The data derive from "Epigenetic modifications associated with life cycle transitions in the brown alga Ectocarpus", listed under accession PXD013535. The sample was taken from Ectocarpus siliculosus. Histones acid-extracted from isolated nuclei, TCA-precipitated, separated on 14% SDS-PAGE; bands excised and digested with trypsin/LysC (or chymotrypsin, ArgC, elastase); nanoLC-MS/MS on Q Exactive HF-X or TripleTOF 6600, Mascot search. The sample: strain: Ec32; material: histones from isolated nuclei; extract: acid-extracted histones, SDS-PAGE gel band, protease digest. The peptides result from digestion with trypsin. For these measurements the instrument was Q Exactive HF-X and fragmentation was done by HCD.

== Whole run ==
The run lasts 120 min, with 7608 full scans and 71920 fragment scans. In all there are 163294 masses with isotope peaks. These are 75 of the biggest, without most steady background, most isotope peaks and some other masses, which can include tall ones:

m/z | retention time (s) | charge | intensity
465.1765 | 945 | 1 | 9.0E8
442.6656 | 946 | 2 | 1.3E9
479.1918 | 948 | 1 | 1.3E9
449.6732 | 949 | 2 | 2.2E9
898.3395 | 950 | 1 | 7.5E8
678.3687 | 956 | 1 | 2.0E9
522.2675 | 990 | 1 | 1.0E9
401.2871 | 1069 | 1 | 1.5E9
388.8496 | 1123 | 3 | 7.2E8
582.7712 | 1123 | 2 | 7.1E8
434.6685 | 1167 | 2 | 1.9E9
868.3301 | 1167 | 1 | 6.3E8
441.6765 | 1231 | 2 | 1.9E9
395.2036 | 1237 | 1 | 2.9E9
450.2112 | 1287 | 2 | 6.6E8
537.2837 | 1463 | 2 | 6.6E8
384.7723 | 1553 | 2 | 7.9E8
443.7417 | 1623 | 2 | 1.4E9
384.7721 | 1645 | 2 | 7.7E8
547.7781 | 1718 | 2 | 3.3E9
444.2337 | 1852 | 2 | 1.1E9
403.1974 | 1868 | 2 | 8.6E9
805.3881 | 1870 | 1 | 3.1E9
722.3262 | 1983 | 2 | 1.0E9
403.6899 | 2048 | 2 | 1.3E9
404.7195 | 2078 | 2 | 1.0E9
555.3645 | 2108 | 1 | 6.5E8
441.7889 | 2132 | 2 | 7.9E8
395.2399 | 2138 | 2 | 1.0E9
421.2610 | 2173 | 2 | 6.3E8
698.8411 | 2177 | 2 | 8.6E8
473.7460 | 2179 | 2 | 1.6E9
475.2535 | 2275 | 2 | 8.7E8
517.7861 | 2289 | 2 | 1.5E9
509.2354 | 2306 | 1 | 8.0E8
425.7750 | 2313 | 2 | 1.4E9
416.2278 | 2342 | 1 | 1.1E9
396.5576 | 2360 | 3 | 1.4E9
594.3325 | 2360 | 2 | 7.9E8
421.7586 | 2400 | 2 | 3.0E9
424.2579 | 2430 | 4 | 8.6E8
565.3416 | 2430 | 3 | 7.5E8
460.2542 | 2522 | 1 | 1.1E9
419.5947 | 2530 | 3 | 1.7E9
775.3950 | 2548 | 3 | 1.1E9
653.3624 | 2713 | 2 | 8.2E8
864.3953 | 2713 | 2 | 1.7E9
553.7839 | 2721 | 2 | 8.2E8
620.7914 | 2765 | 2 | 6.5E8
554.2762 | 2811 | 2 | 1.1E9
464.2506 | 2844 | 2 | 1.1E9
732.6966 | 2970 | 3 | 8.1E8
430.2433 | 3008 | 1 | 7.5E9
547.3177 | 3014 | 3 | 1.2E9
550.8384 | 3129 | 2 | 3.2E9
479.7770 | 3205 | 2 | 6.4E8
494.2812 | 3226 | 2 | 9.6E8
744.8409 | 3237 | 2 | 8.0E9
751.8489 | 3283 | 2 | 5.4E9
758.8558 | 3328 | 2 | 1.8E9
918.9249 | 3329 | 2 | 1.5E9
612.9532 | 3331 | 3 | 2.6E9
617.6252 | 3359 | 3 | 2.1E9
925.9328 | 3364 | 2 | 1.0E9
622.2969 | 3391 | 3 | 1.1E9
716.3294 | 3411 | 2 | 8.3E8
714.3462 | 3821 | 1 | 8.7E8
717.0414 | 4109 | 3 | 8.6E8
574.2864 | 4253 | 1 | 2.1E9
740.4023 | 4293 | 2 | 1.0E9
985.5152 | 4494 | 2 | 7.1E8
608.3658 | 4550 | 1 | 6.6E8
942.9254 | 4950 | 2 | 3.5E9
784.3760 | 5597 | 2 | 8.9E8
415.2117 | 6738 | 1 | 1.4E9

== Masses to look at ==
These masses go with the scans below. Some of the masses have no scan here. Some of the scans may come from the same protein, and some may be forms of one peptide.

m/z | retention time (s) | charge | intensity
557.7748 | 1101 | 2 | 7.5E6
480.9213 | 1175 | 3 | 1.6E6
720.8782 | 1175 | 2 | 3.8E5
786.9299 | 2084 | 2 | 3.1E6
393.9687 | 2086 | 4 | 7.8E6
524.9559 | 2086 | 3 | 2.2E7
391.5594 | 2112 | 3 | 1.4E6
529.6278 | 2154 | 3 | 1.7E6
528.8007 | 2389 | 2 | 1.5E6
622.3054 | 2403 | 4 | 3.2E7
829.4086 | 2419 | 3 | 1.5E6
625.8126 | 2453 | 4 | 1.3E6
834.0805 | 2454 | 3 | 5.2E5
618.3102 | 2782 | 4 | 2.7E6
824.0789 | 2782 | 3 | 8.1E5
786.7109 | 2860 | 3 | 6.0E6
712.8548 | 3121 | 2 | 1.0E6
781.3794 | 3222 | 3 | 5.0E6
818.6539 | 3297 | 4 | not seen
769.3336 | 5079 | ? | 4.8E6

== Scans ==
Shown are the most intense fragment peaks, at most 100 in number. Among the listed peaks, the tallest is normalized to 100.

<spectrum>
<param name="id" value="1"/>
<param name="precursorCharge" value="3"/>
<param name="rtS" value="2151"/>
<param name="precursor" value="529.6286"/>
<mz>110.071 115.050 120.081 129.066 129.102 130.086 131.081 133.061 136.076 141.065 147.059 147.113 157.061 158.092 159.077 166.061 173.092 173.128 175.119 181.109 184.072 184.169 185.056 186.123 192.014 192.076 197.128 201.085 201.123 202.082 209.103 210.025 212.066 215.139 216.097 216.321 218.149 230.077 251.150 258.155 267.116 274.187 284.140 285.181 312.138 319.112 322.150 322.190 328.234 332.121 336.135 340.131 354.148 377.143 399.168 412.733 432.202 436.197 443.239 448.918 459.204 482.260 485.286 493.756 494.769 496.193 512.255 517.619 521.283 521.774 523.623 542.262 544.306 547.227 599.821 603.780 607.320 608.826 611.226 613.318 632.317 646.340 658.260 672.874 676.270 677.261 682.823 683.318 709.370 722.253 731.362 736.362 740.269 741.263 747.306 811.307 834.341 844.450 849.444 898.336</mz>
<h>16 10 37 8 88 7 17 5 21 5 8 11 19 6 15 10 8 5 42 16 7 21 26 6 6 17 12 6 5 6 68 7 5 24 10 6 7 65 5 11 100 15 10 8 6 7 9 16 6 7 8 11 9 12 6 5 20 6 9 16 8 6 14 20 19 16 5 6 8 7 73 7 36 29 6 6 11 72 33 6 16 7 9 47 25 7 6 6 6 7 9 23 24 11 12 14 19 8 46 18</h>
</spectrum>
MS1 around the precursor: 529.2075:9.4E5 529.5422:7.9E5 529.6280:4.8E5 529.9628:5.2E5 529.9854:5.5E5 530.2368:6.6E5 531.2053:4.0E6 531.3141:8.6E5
Call: ELKEVSRLPVSC[+71.0371]R
Probability correct: 75%
Runners-up: none in contention
Protein: Uncharacterized protein (Esi_0220_0028, D8LIN1), if the peptide is right
Peak annotations:
- y1, 175.119
- y3, 436.197
- y5, 632.317
- y8²⁺, 494.769
- y9²⁺, 544.306
- y10²⁺, 608.826
- y11²⁺, 672.874
- y11³⁺, 448.918
- y1-NH3, 158.092
- y10-H2O²⁺, 599.821
- b4-H2O, 482.260
- b7-H2O²⁺, 412.733
- a2, 215.139
- precursor-H2O³⁺, 523.623

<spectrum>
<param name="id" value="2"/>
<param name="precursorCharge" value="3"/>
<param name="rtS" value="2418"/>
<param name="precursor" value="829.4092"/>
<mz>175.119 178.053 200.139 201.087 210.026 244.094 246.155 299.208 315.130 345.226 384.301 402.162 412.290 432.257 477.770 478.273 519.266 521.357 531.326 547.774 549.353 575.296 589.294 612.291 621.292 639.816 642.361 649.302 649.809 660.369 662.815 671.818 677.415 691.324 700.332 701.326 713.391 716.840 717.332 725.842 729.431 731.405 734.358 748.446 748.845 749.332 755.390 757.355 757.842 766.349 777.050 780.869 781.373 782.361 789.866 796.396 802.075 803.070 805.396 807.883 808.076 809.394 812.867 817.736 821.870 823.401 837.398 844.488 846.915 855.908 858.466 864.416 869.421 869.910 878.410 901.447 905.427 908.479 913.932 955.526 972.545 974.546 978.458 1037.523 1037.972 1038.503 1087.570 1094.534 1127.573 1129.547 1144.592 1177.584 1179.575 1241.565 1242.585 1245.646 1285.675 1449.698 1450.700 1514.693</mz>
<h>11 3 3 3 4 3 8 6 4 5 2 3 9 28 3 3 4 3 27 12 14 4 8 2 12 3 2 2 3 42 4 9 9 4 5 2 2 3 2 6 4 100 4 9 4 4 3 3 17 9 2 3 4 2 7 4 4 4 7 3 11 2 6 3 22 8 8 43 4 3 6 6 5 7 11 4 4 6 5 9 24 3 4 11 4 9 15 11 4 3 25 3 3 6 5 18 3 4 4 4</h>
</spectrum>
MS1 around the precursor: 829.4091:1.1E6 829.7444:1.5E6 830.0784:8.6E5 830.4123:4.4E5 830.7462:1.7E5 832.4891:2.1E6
Call: KAVLHQAC[+57.0215]EGM[+15.9949]TGDQLAEVSVAR
Probability correct: 99%
Runners-up: none in contention
Protein: Uncharacterized protein (Esi_0220_0028, D8LIN1)
Peak annotations:
- y1, 175.119
- y2, 246.155
- y3, 345.226
- y4, 432.257
- y5, 531.326
- y6, 660.369
- y7, 731.405
- y8, 844.488
- y9, 972.545
- y10, 1087.570
- y11, 1144.592
- y12, 1245.646
- y14, 1449.698
- y15²⁺, 789.866
- y19²⁺, 1037.972
- y22²⁺, 1179.575
- b2, 200.139
- b3, 299.208
- b4, 412.290
- b5, 549.353
- b6, 677.415
- b7, 748.446
- b8, 908.479
- b9, 1037.523
- b9²⁺, 519.266
- b10, 1094.534
- b10²⁺, 547.774
- b11, 1241.565
- b11²⁺, 621.292
- b12²⁺, 671.818
- b13²⁺, 700.332
- b14, 1514.693
- b14²⁺, 757.842
- b15²⁺, 821.870
- b16²⁺, 878.410
- b17²⁺, 913.932
- b18²⁺, 978.458
- y6-H2O, 642.361
- y7-H2O, 713.391
- y9-NH3, 955.526
- y9-H2O²⁺, 477.770
- y9-NH3²⁺, 478.273
- y11-NH3, 1127.573
- y14-NH3²⁺, 716.840
- y15-H2O²⁺, 780.869
- y15-NH3²⁺, 781.373
- b11-CH4SO, 1177.584
- b11-H2O²⁺, 612.291
- b12-H2O²⁺, 662.815
- b13-H2O²⁺, 691.324
- b14-H2O²⁺, 748.845
- b14-NH3²⁺, 749.332
- b15-H2O²⁺, 812.867
- b16-H2O²⁺, 869.421
- b16-NH3²⁺, 869.910
- a5, 521.357
- precursor-CH4SO³⁺, 808.076
- precursor-H2O³⁺, 823.401
- internal AE, 201.087
- internal DQ, 244.094
- internal TGDQ, 402.162
- y14+i, 1450.700

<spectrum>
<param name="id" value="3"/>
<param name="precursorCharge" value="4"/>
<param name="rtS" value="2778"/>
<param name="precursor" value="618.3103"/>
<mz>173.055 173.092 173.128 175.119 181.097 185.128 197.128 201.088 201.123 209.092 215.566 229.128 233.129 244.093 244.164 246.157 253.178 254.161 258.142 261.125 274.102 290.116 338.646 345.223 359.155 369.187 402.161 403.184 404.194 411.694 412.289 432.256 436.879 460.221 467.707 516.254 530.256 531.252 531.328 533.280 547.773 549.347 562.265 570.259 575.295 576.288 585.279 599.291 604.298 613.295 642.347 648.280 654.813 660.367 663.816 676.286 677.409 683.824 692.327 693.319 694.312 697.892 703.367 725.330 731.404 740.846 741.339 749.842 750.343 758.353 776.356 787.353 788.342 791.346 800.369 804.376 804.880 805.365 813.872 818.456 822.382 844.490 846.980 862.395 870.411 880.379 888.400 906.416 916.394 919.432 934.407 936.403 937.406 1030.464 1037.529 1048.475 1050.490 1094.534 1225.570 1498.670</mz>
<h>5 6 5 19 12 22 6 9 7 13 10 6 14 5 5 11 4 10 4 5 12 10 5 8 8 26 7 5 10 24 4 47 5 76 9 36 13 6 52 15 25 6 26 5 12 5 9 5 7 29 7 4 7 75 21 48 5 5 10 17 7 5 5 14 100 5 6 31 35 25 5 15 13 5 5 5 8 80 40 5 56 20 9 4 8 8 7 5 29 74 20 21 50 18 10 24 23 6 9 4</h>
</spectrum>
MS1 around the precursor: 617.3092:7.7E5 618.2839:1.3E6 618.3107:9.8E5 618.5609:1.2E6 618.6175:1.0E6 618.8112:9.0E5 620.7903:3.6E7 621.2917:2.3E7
Compared with scan 2, this peptide measures about 15.99 Da lighter. The peaks in common include that scan's y1, y2, y3, y4, y5, y6, y7 and y8. Shifted by that mass, divided by the ion's charge: scan 2's b11 to 1225.570, b11²⁺ to 613.295, b12²⁺ to 663.816, b13²⁺ to 692.327, b14 to 1498.670.
Call: KAVLHQAC[+57.0215]EGMTGDQLAEVSVAR
Probability correct: 99%
Runners-up: none in contention
Protein: Uncharacterized protein (Esi_0220_0028, D8LIN1)
Peak annotations:
- y1, 175.119
- y2, 246.157
- y3, 345.223
- y4, 432.256
- y5, 531.328
- y6, 660.367
- y7, 731.404
- y8, 844.490
- b4, 412.289
- b5, 549.347
- b6, 677.409
- b9, 1037.529
- b10, 1094.534
- b10²⁺, 547.773
- b11, 1225.570
- b11²⁺, 613.295
- b12²⁺, 663.816
- b13²⁺, 692.327
- b14, 1498.670
- b14²⁺, 749.842
- b15²⁺, 813.872
- b16²⁺, 870.411
- b17³⁺, 604.298
- y2-NH3, 229.128
- y6-H2O, 642.347
- y17-H2O²⁺, 888.400
- b12-H2O²⁺, 654.813
- b13-NH3²⁺, 683.824
- b14-H2O²⁺, 740.846
- b14-NH3²⁺, 741.339
- b15-NH3²⁺, 805.365
- internal SVA, 258.142
- internal TGD, 274.102
- internal GMT, 290.116
- internal TGDQ, 402.161
Probable co-eluting peptide: ALIGEGYPEER/2 at m/z 617.31, with b2 185.128, y4 530.256, y5 693.319, y6 750.343, y8 936.403

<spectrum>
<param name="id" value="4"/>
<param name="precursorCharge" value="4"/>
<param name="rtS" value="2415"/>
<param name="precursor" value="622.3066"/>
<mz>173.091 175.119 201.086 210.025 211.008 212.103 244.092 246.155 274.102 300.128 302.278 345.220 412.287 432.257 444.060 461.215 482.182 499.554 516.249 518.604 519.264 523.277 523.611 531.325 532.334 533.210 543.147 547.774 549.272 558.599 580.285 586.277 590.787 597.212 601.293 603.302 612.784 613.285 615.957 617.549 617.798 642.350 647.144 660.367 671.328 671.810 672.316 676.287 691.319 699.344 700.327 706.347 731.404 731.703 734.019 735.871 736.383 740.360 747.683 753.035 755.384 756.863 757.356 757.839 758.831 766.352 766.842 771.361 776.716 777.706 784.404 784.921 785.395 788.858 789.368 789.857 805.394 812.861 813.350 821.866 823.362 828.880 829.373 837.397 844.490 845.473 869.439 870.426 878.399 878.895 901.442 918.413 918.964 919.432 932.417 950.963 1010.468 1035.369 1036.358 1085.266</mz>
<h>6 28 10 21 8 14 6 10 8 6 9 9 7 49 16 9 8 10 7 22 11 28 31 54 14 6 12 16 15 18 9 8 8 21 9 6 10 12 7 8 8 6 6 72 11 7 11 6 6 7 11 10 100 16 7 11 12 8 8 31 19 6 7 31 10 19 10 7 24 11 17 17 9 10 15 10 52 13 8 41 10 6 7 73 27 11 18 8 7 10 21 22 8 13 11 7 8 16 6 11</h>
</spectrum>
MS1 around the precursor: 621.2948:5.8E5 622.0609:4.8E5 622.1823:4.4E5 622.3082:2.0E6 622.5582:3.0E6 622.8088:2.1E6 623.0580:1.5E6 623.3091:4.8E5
Same neutral mass as scan 2, at another charge and at about the same time. The peaks in common include scan 2's y1, y2, y3, y4, y5, y6, y7 and y8.
Call: KAVLHQAC[+57.0215]EGM[+15.9949]TGDQLAEVSVAR
Probability correct: 99%
Runners-up: none in contention
Protein: Uncharacterized protein (Esi_0220_0028, D8LIN1)
Peak annotations:
- y1, 175.119
- y2, 246.155
- y3, 345.220
- y4, 432.257
- y5, 531.325
- y6, 660.367
- y7, 731.404
- y8, 844.490
- b4, 412.287
- b9²⁺, 519.264
- b10²⁺, 547.774
- b12²⁺, 671.810
- b13²⁺, 700.327
- b14²⁺, 757.839
- b15²⁺, 821.866
- b16²⁺, 878.399
- b21³⁺, 747.683
- b22³⁺, 771.361
- y6-H2O, 642.350
- b11-NH3²⁺, 612.784
- b13-H2O²⁺, 691.319
- b15-H2O²⁺, 812.861
- b15-NH3²⁺, 813.350
- precursor-H2O⁴⁺, 617.798
- internal TGD, 274.102
- b11-NH3²⁺+i, 613.285
- b12²⁺+i, 672.316
- b16²⁺+i, 878.895

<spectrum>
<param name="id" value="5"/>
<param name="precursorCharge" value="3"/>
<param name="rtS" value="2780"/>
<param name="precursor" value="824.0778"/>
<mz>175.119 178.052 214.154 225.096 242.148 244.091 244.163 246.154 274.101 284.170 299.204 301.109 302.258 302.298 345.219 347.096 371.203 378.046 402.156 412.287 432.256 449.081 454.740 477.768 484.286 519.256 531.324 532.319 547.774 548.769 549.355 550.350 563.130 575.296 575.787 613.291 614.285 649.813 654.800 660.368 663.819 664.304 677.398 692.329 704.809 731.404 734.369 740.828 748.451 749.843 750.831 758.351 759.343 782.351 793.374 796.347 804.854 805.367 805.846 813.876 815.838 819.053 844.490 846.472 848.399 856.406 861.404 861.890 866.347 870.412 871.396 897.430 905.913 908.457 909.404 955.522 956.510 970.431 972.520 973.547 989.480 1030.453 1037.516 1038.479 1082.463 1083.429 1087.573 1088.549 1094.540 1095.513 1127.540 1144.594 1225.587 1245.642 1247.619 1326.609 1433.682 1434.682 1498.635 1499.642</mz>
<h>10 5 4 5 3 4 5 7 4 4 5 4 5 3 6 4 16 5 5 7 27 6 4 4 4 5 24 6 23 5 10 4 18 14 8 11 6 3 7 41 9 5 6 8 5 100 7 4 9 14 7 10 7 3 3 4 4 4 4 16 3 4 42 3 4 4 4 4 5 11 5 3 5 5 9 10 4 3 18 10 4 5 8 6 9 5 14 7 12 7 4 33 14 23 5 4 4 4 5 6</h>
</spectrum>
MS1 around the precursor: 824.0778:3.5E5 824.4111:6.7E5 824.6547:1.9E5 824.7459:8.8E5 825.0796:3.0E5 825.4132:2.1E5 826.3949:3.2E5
The same neutral mass as scan 3, at another charge and at about the same time. Shared peaks include scan 3's y1, y2, y3, y4, y5, y6, y7 and y8.
Call: KAVLHQAC[+57.0215]EGMTGDQLAEVSVAR
Probability correct: 99%
Runners-up: none in contention
Protein: Uncharacterized protein (Esi_0220_0028, D8LIN1)
Peak annotations:
- y1, 175.119
- y2, 246.154
- y3, 345.219
- y4, 432.256
- y5, 531.324
- y6, 660.368
- y7, 731.404
- y8, 844.490
- y10, 1087.573
- y11, 1144.594
- y12, 1245.642
- y14, 1433.682
- y16²⁺, 861.890
- b3, 299.204
- b4, 412.287
- b5, 549.355
- b6, 677.398
- b7, 748.451
- b8²⁺, 454.740
- b9, 1037.516
- b9²⁺, 519.256
- b10, 1094.540
- b10²⁺, 547.774
- b11, 1225.587
- b11²⁺, 613.291
- b12, 1326.609
- b12²⁺, 663.819
- b13²⁺, 692.329
- b14²⁺, 749.843
- b15²⁺, 813.876
- b16²⁺, 870.412
- y9-NH3, 955.522
- y9-H2O²⁺, 477.768
- y21-NH3²⁺, 1127.540
- b5-NH3, 532.319
- b14-H2O²⁺, 740.828
- b15-H2O²⁺, 804.854
- b15-NH3²⁺, 805.367
- b16-H2O²⁺, 861.404
- b17-NH3²⁺, 897.430
- internal QL-CO, 214.154
- internal QL, 242.148
- internal DQ, 244.091
- internal TGD, 274.101
- y14+i, 1434.682

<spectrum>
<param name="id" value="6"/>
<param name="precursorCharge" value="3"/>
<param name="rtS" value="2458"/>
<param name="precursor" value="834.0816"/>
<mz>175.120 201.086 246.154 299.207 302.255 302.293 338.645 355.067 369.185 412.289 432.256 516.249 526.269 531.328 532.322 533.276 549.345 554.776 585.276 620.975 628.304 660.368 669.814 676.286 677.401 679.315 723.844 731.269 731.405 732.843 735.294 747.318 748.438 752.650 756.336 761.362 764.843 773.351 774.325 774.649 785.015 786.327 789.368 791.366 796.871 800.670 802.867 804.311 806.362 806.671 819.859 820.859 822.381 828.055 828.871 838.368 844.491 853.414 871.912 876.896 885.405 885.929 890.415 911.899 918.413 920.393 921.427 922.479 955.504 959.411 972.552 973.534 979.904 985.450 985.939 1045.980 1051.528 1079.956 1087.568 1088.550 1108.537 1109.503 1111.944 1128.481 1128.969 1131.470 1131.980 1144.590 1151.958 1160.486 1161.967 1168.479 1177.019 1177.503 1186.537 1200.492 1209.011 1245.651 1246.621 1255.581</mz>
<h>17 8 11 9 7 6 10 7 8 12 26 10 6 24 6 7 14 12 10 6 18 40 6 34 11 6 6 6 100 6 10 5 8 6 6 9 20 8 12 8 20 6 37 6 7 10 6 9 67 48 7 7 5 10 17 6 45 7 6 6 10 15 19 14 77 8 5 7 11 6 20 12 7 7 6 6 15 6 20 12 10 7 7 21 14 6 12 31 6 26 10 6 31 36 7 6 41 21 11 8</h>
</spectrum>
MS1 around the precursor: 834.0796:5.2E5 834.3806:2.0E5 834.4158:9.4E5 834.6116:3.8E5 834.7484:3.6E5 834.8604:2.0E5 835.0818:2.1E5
Compared with scan 2, the neutral mass is about 14.02 Da heavier. The peaks in common include scan 2's y5, y6, y7, y8, y9, y10, y11 and y12. Shifted by that mass, divided by the ion's charge: that scan's b9 to 1051.528, b9²⁺ to 526.269, b10 to 1108.537, b10²⁺ to 554.776, b11 to 1255.581.
Call: KAVLHQAC[+57.0215]E[+14.0157]GM[+15.9949]TGDQLAEVSVAR
Probability correct: 98%
Runners-up: none in contention
Protein: Uncharacterized protein (Esi_0220_0028, D8LIN1)
Peak annotations:
- y1, 175.120
- y2, 246.154
- y4, 432.256
- y5, 531.328
- y6, 660.368
- y7, 731.405
- y8, 844.491
- y9, 972.552
- y10, 1087.568
- y11, 1144.590
- y12, 1245.651
- y15²⁺, 796.871
- y16²⁺, 876.896
- b3, 299.207
- b4, 412.289
- b5, 549.345
- b6, 677.401
- b7, 748.438
- b9, 1051.528
- b9²⁺, 526.269
- b10, 1108.537
- b10²⁺, 554.776
- b11, 1255.581
- b11²⁺, 628.304
- b14²⁺, 764.843
- b15²⁺, 828.871
- b16²⁺, 885.405
- b18²⁺, 985.450
- y9-NH3, 955.504
- b5-NH3, 532.322
- b12-H2O²⁺, 669.814
- b14-NH3²⁺, 756.336
- b15-H2O²⁺, 819.859

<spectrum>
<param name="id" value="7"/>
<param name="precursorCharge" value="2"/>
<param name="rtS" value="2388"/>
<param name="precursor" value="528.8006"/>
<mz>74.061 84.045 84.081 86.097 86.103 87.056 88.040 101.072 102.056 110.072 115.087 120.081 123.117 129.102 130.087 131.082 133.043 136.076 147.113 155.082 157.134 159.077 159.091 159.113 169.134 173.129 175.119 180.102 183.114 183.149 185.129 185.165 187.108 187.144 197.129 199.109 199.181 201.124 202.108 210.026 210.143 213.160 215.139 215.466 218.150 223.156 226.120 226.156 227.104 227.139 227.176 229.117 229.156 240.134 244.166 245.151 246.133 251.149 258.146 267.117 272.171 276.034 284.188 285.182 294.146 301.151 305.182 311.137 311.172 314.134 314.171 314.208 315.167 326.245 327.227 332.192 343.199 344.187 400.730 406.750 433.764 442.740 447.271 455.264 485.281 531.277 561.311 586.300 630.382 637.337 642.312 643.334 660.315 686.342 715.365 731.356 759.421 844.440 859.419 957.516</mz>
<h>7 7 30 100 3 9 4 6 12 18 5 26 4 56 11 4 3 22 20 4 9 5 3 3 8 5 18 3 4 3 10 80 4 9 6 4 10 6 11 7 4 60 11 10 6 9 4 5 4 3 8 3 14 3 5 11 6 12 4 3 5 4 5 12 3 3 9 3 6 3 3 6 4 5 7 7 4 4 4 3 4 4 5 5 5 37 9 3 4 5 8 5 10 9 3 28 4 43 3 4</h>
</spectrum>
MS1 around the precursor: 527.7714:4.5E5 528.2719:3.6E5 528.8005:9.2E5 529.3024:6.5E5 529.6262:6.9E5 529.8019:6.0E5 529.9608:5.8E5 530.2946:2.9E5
Call: VLLAEPESAK
Probability correct: 99%
Runners-up: none in contention
Protein: Uncharacterized protein (Esi_0094_0064, D7G920)
Peak annotations:
- y1, 147.113
- y2, 218.150
- y3, 305.182
- y5, 531.277
- y6, 660.315
- y7, 731.356
- y8, 844.440
- b2, 213.160
- b3, 326.245
- y1-H2O, 129.102
- y1-NH3, 130.087
- y2-NH3, 201.124
- y6-H2O, 642.312
- a2, 185.165
- internal SA-CO, 131.082
- internal LA-CO, 157.134
- internal SA, 159.077
- internal LA, 185.129
- internal EP-CO, 199.109
- internal LL-CO, 199.181
- internal EP, 227.104
- internal LL, 227.176
- internal PES, 314.134
- internal LAE, 314.171
- E-H2O immonium, 84.045
- K-NH3 immonium, 84.081
- L/I immonium, 86.097
- E immonium, 102.056

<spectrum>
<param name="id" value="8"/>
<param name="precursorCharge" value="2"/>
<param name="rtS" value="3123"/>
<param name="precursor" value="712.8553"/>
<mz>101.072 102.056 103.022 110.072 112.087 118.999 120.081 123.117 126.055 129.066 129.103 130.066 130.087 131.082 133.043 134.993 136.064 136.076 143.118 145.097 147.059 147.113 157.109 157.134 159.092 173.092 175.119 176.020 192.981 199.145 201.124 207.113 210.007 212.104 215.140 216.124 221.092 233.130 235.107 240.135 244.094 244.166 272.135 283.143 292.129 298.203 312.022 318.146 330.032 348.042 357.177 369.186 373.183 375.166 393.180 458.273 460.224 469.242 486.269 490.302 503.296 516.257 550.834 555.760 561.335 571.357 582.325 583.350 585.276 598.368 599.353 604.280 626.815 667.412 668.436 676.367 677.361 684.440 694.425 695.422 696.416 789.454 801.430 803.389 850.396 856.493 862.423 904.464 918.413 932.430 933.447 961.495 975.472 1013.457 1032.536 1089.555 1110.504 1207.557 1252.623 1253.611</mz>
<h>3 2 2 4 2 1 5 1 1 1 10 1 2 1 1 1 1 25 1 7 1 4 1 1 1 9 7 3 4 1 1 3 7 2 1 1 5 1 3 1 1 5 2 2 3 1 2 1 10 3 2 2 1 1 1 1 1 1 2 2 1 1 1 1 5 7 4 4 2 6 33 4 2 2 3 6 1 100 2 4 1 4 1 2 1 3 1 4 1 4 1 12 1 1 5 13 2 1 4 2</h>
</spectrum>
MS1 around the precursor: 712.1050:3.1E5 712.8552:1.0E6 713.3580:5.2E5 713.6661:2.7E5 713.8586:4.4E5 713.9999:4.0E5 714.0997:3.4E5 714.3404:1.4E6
Call: TAYGAGDLDATTLR
Probability correct: 99%
Runners-up: none in contention
Protein: TUG ubiquitin-like domain-containing protein (Esi_0245_0032, D7FT66)
Peak annotations:
- y1, 175.119
- y4, 490.302
- y5, 561.335
- y6, 676.367
- y7, 789.454
- y8, 904.464
- y9, 961.495
- y10, 1032.536
- y11, 1089.555
- y12, 1252.623
- y12²⁺, 626.815
- b2, 173.092
- b4, 393.180
- y1-H2O, 157.109
- b3-H2O, 318.146
- b4-H2O, 375.166
- a2, 145.097
- internal AGD, 244.094
- internal AYG, 292.129
- internal AGDL, 357.177
- R-NH3 immonium, 112.087
- Y immonium, 136.076

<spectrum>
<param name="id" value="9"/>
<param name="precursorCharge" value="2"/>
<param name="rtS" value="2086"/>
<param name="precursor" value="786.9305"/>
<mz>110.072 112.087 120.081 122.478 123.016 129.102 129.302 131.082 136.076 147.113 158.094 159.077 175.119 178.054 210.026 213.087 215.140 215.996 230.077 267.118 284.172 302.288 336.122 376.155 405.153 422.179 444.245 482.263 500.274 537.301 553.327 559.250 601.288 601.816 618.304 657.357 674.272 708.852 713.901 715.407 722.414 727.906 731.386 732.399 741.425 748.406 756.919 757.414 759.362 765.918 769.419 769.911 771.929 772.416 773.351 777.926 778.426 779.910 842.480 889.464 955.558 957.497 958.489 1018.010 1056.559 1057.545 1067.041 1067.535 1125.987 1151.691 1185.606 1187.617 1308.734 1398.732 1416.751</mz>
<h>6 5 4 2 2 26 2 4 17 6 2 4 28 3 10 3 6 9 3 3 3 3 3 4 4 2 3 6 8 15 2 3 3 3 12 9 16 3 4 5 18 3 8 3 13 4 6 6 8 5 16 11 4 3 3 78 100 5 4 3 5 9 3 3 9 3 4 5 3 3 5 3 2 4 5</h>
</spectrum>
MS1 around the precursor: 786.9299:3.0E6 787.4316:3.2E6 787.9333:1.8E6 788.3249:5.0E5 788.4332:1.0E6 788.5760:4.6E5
Call: ELKEVSRLPVSC[+57.0215]R
Probability correct: 99%
Runners-up: none in contention
Protein: Uncharacterized protein (Esi_0220_0028, D8LIN1)
Peak annotations:
- y1, 175.119
- y3, 422.179
- y5, 618.304
- y6, 731.386
- y7²⁺, 444.245
- y9²⁺, 537.301
- y10²⁺, 601.816
- y12²⁺, 722.414
- b4, 500.274
- b7, 842.480
- b8, 955.558
- b10, 1151.691
- b12, 1398.732
- y1-NH3, 158.094
- y3-NH3, 405.153
- y5-NH3, 601.288
- y8-NH3, 957.497
- y9-NH3, 1056.559
- y10-NH3, 1185.606
- y11-NH3²⁺, 657.357
- y12-NH3²⁺, 713.901
- b4-H2O, 482.263
- a2, 215.140
- precursor-H2O²⁺, 777.926
- precursor-NH3²⁺, 778.426
- R-NH3 immonium, 112.087

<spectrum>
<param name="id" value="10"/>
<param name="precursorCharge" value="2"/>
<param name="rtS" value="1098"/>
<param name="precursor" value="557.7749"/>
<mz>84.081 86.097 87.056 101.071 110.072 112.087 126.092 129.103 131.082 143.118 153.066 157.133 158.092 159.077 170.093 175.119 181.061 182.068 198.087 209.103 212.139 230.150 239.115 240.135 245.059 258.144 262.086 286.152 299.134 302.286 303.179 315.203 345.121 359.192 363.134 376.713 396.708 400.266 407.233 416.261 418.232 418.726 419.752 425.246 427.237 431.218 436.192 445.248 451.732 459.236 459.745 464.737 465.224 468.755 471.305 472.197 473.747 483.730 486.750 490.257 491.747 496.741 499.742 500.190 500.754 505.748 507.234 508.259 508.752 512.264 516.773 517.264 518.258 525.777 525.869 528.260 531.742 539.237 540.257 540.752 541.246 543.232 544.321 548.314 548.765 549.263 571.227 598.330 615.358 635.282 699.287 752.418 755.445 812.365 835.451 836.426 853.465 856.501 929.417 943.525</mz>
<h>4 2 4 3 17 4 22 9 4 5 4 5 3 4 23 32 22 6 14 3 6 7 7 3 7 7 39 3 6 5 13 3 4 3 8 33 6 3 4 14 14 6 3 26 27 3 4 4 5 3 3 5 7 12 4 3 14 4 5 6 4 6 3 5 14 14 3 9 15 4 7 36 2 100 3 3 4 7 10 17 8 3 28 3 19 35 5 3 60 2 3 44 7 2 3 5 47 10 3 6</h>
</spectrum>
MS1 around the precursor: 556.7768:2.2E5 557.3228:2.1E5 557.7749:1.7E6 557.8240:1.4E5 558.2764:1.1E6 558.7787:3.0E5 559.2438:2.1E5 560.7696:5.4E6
Call: NM[+15.9949]THAQLQR
Probability correct: 99%
Runners-up: none in contention
Protein: Uncharacterized protein (Esi_0220_0028, D8LIN1)
Peak annotations:
- y1, 175.119
- y2, 303.179
- y3, 416.261
- y4, 544.321
- y5, 615.358
- y6, 752.418
- y6²⁺, 376.713
- y7, 853.465
- y7²⁺, 427.237
- y8²⁺, 500.754
- b2, 262.086
- b3, 363.134
- b4, 500.190
- b5, 571.227
- b6, 699.287
- y1-NH3, 158.092
- y2-NH3, 286.152
- y5-NH3, 598.330
- y7-H2O, 835.451
- y7-H2O²⁺, 418.232
- y7-NH3²⁺, 418.726
- y8-CH4SO²⁺, 468.755
- y8-H2O²⁺, 491.747
- b2-CH4SO, 198.087
- b2-NH3, 245.059
- b3-CH4SO, 299.134
- b3-H2O, 345.121
- b4-CH4SO, 436.192
- b5-CH4SO, 507.234
- a1, 87.056
- a4, 472.197
- a5, 543.232
- precursor-CH4SO²⁺, 525.777
- precursor-H2O²⁺, 548.765
- precursor-NH3²⁺, 549.263
- internal HA, 209.103
- internal TH, 239.115
- L/I immonium, 86.097
- Q immonium, 101.071
- H immonium, 110.072
- R-NH3 immonium, 112.087

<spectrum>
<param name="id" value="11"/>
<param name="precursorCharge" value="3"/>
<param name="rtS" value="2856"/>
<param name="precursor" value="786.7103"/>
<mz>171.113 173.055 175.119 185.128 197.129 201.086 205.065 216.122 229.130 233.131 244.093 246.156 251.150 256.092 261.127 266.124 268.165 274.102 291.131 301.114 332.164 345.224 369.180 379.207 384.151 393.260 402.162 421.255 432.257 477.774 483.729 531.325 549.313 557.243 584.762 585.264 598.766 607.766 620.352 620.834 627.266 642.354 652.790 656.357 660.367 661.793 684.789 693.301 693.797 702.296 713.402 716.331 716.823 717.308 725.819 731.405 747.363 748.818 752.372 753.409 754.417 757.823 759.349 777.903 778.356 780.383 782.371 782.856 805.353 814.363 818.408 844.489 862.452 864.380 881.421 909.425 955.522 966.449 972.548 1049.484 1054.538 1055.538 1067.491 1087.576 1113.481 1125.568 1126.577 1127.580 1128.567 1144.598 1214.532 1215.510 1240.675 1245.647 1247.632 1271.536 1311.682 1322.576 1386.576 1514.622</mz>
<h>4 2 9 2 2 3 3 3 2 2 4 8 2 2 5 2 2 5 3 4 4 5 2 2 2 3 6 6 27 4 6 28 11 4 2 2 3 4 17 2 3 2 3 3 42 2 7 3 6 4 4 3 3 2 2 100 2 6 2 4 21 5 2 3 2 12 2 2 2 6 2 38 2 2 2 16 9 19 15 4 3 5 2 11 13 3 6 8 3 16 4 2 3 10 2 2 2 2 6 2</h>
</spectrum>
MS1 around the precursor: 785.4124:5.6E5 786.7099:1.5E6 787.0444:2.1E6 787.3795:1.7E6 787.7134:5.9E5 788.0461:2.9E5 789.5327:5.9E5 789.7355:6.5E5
Compared with scan 4, this peptide measures about 128.09 Da lighter. Recurring here: scan 4's y1, y2, y3, y4, y5, y6, y7 and y8. Moved by the same mass, divided by the ion's charge: that scan's b10²⁺ to 483.729 (b9²⁺ here), b12²⁺ to 607.766 (b11²⁺ here), b14²⁺ to 693.797 (b13²⁺ here), b15²⁺ to 757.823 (b14²⁺ here), b16²⁺ to 814.363 (b15²⁺ here).
Call: AVLHQAC[+57.0215]EGM[+15.9949]TGDQLAEVSVAR
Probability correct: 99%
Runners-up: none in contention
Protein: Uncharacterized protein (Esi_0220_0028, D8LIN1)
Peak annotations:
- y1, 175.119
- y2, 246.156
- y3, 345.224
- y4, 432.257
- y5, 531.325
- y6, 660.367
- y7, 731.405
- y8, 844.489
- y9, 972.548
- y10, 1087.576
- y11, 1144.598
- y12, 1245.647
- b2, 171.113
- b4, 421.255
- b5, 549.313
- b6, 620.352
- b7, 780.383
- b8, 909.425
- b9, 966.449
- b9²⁺, 483.729
- b10, 1113.481
- b10²⁺, 557.243
- b11, 1214.532
- b11²⁺, 607.766
- b13, 1386.576
- b13²⁺, 693.797
- b14²⁺, 757.823
- b15²⁺, 814.363
- y2-NH3, 229.130
- y6-H2O, 642.354
- y9-NH3, 955.522
- y9-H2O²⁺, 477.774
- y11-H2O, 1126.577
- y11-NH3, 1127.580
- b10-CH4SO, 1049.484
- b11-H2O²⁺, 598.766
- b13-CH4SO, 1322.576
- b13-H2O²⁺, 684.789
- b14-H2O²⁺, 748.818
- b15-H2O²⁺, 805.353
- a4, 393.260
- internal GD, 173.055
- internal LA, 185.128
- internal AE, 201.086
- internal GM[+15.9949], 205.065
- internal DQ, 244.093
- internal LH, 251.150
- internal TGD-H2O, 256.092
- internal HQ, 266.124
- internal TGD, 274.102
- internal GDQ, 301.114
- internal LHQ, 379.207
- internal TGDQ, 402.162

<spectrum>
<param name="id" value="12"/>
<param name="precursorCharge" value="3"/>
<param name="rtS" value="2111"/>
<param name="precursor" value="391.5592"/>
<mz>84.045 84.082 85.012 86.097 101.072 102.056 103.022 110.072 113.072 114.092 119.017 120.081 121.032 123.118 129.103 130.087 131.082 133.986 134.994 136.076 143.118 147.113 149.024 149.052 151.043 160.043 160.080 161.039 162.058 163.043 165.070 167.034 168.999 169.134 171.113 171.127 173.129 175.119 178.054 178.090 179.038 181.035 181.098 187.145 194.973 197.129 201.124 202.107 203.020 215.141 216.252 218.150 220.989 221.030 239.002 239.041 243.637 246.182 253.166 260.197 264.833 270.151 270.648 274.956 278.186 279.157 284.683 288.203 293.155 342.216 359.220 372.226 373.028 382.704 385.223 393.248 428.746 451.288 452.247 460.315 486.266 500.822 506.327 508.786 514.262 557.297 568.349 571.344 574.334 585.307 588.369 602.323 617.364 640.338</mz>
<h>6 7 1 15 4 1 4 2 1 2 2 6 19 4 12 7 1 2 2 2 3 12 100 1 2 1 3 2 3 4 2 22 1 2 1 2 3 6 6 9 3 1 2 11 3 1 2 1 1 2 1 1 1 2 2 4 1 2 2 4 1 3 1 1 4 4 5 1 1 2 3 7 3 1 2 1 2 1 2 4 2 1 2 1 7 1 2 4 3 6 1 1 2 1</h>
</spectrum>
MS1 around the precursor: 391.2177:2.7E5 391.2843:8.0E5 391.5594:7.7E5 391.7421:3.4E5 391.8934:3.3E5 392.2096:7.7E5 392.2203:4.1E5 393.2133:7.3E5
Call: LRDEAQSLLK
Probability correct: 99%
Runners-up: none in contention
Protein: Uncharacterized protein (Esi_0094_0064, D7G920)
Peak annotations:
- y1, 147.113
- y2, 260.197
- y3²⁺, 187.145
- y4, 460.315
- y5, 588.369
- y8²⁺, 452.247
- b3, 385.223
- b4, 514.262
- b5, 585.307
- b5²⁺, 293.155
- y1-H2O, 129.103
- y1-NH3, 130.087
- y5-NH3, 571.344
- b2-NH3, 253.166
- a4, 486.266
- E-H2O immonium, 84.045
- K-NH3 immonium, 84.082
- L/I immonium, 86.097
- Q immonium, 101.072
- E immonium, 102.056

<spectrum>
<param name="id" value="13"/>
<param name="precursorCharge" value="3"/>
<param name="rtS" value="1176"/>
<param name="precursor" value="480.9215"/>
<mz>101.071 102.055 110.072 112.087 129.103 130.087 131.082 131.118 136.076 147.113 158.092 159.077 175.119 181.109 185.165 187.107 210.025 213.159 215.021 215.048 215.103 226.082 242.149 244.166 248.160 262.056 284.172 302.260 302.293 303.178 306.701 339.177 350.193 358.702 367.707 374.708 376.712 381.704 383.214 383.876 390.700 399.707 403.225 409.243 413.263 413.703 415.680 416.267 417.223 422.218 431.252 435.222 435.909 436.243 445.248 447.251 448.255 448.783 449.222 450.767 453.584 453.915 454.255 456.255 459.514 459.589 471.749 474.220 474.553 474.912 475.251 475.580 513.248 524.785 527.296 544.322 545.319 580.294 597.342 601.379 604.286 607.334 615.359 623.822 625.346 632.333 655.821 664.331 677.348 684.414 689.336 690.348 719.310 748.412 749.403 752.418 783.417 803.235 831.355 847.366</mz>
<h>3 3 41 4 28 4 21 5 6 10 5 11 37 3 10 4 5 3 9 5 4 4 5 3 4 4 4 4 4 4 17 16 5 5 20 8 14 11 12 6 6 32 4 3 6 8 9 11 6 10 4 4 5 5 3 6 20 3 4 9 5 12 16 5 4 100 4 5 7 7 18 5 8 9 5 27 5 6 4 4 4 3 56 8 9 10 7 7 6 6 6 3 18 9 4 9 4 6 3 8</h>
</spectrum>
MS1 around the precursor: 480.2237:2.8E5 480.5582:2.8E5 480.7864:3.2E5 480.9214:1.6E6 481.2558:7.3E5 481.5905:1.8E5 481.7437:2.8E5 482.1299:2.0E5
Relative to scan 10, this peptide measures about 326.21 Da heavier. Recurring here: scan 10's y1, y2, y3, y4, y5, y6 and y6²⁺. Moved by the same mass: that scan's b3 to 689.336 (b6 here).
Call: IGRNM[+15.9949]THAQLQR
Probability correct: 99%
Runners-up: none in contention
Protein: Uncharacterized protein (Esi_0220_0028, D8LIN1)
Peak annotations:
- y1, 175.119
- y2, 303.178
- y3, 416.267
- y4, 544.322
- y5, 615.359
- y6, 752.418
- y6²⁺, 376.712
- y11²⁺, 664.331
- b6, 689.336
- b7²⁺, 413.703
- b8²⁺, 449.222
- b9²⁺, 513.248
- y1-NH3, 158.092
- y4-NH3, 527.296
- y11-CH4SO²⁺, 632.333
- y11-NH3²⁺, 655.821
- b6-CH4SO, 625.346
- precursor-CH4SO³⁺, 459.589
- precursor-NH3³⁺, 475.251
- Q immonium, 101.071
- H immonium, 110.072
- R-NH3 immonium, 112.087

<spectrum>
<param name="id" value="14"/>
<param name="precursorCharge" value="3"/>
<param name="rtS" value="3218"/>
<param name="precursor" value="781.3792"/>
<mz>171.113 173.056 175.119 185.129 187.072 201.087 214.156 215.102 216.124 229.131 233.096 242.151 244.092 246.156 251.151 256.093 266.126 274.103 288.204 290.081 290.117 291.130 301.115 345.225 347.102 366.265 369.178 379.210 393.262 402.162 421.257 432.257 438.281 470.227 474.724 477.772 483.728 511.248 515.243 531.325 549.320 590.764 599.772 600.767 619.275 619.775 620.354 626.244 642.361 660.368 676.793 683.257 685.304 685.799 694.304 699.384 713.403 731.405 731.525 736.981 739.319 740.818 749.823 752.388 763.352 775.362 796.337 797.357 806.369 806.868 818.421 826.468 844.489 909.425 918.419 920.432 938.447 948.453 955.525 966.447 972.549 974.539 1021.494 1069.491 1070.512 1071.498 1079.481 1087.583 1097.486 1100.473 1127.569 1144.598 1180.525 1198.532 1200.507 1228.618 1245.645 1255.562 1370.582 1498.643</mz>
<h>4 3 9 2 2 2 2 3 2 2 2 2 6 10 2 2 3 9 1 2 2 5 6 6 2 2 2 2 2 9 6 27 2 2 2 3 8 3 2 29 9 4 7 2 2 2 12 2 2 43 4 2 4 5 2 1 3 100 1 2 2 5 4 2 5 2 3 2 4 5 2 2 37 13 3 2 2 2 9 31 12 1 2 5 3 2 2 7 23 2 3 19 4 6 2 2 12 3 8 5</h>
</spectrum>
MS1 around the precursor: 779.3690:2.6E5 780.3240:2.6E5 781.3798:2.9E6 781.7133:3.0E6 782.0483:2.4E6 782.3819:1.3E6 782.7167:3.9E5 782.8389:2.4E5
Against scan 11, the neutral mass is about 15.99 Da lighter. The peaks in common include scan 11's y5, y6, y7, y8, y9, y10, y11 and y12. Moved by the same mass, divided by the ion's charge: that scan's b10 to 1097.486, b11 to 1198.532, b11²⁺ to 599.772, b13 to 1370.582, b13²⁺ to 685.799.
Call: AVLHQAC[+57.0215]EGMTGDQLAEVSVAR
Probability correct: 99%
Runners-up: none in contention
Protein: Uncharacterized protein (Esi_0220_0028, D8LIN1)
Peak annotations:
- y1, 175.119
- y2, 246.156
- y3, 345.225
- y4, 432.257
- y5, 531.325
- y6, 660.368
- y7, 731.405
- y8, 844.489
- y9, 972.549
- y10, 1087.583
- y11, 1144.598
- y12, 1245.645
- b2, 171.113
- b4, 421.257
- b5, 549.320
- b6, 620.354
- b8, 909.425
- b9, 966.447
- b9²⁺, 483.728
- b10, 1097.486
- b11, 1198.532
- b11²⁺, 599.772
- b12, 1255.562
- b13, 1370.582
- b13²⁺, 685.799
- b14, 1498.643
- b14²⁺, 749.823
- b15²⁺, 806.369
- y2-NH3, 229.131
- y6-H2O, 642.361
- y9-NH3, 955.525
- y9-H2O²⁺, 477.772
- y11-NH3, 1127.569
- y12-NH3, 1228.618
- b7-NH3, 763.352
- b9-H2O²⁺, 474.724
- b10-H2O, 1079.481
- b11-H2O, 1180.525
- b11-H2O²⁺, 590.764
- b12-H2O²⁺, 619.275
- b12-NH3²⁺, 619.775
- b13-H2O²⁺, 676.793
- b14-H2O²⁺, 740.818
- b15-H2O²⁺, 797.357
- a4, 393.262
- a9, 938.447
- a10, 1069.491
- internal GD, 173.056
- internal LA, 185.129
- internal EG, 187.072
- internal AE, 201.087
- internal QL-CO, 214.156
- internal MT, 233.096
- internal QL, 242.151
- internal DQ, 244.092
- internal LH, 251.151
- internal TGD-H2O, 256.093
- internal HQ, 266.126
- internal TGD, 274.103
- internal C[+57.0215]E, 290.081
- internal GMT, 290.117
- internal GDQ, 301.115
- internal C[+57.0215]EG, 347.102
- internal LHQ, 379.210
- internal TGDQ, 402.162
- b15²⁺+i, 806.868

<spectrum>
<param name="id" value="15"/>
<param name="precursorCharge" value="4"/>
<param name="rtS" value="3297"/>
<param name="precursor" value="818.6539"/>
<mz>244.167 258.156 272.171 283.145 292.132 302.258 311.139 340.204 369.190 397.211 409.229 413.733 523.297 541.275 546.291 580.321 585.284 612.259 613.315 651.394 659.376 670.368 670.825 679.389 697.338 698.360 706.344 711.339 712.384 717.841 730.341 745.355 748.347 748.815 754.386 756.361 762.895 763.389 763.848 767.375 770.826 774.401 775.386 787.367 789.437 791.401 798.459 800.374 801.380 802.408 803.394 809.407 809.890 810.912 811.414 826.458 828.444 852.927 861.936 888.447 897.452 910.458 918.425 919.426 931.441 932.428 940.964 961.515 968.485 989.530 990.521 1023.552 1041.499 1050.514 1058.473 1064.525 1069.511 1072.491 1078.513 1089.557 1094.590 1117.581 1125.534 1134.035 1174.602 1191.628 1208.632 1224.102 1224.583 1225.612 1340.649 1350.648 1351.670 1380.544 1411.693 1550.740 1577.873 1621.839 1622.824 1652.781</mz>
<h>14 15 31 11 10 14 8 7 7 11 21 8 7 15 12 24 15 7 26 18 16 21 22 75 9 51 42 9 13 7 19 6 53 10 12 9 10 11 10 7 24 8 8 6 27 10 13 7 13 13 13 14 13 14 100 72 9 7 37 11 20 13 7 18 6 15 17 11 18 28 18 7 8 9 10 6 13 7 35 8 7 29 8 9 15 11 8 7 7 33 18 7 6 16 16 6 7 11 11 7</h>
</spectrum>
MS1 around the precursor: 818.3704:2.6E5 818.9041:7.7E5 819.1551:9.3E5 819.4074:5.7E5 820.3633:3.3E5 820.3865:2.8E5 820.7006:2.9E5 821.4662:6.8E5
Call: none found

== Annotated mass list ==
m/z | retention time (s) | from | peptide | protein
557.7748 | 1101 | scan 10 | NM[+15.9949]THAQLQR | Uncharacterized protein (D8LIN1)
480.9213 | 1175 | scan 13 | IGRNM[+15.9949]THAQLQR | Uncharacterized protein (D8LIN1)
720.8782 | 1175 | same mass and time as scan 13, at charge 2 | IGRNM[+15.9949]THAQLQR | Uncharacterized protein (D8LIN1)
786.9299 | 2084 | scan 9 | ELKEVSRLPVSC[+57.0215]R | Uncharacterized protein (D8LIN1)
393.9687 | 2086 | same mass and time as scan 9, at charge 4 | ELKEVSRLPVSC[+57.0215]R | Uncharacterized protein (D8LIN1)
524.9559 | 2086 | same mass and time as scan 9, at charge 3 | ELKEVSRLPVSC[+57.0215]R | Uncharacterized protein (D8LIN1)
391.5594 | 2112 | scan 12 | LRDEAQSLLK | Uncharacterized protein (D7G920)
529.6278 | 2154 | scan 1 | ELKEVSRLPVSC[+71.0371]R (uncertain) | Uncharacterized protein (D8LIN1), if the peptide is right
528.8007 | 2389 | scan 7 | VLLAEPESAK | Uncharacterized protein (D7G920)
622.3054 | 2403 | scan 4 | KAVLHQAC[+57.0215]EGM[+15.9949]TGDQLAEVSVAR | Uncharacterized protein (D8LIN1)
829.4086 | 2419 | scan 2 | KAVLHQAC[+57.0215]EGM[+15.9949]TGDQLAEVSVAR | Uncharacterized protein (D8LIN1)
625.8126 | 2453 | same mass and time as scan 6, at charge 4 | KAVLHQAC[+57.0215]E[+14.0157]GM[+15.9949]TGDQLAEVSVAR | Uncharacterized protein (D8LIN1)
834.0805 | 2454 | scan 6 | KAVLHQAC[+57.0215]E[+14.0157]GM[+15.9949]TGDQLAEVSVAR | Uncharacterized protein (D8LIN1)
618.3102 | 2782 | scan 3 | KAVLHQAC[+57.0215]EGMTGDQLAEVSVAR | Uncharacterized protein (D8LIN1)
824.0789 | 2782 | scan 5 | KAVLHQAC[+57.0215]EGMTGDQLAEVSVAR | Uncharacterized protein (D8LIN1)
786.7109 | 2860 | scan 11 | AVLHQAC[+57.0215]EGM[+15.9949]TGDQLAEVSVAR | Uncharacterized protein (D8LIN1)
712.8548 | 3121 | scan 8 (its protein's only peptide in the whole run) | TAYGAGDLDATTLR | TUG ubiquitin-like domain-containing protein (D7FT66) (rests on one peptide)
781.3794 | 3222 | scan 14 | AVLHQAC[+57.0215]EGMTGDQLAEVSVAR | Uncharacterized protein (D8LIN1)
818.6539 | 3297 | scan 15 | unknown | -
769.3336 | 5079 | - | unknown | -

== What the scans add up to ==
- Scans 2, 3, 4, 5, 6, 9, 10, 11, 13 and 14: 5 peptides of Uncharacterized protein (Esi_0220_0028, D8LIN1). These scans cover residues 37-49, 55-77 and 81-92 of its 107 residues. Scan 1 may belong here too.
- Scans 7 and 12: 2 peptides of Uncharacterized protein (Esi_0094_0064, D7G920). These scans cover residues 80-89 and 169-178 of its 258 residues.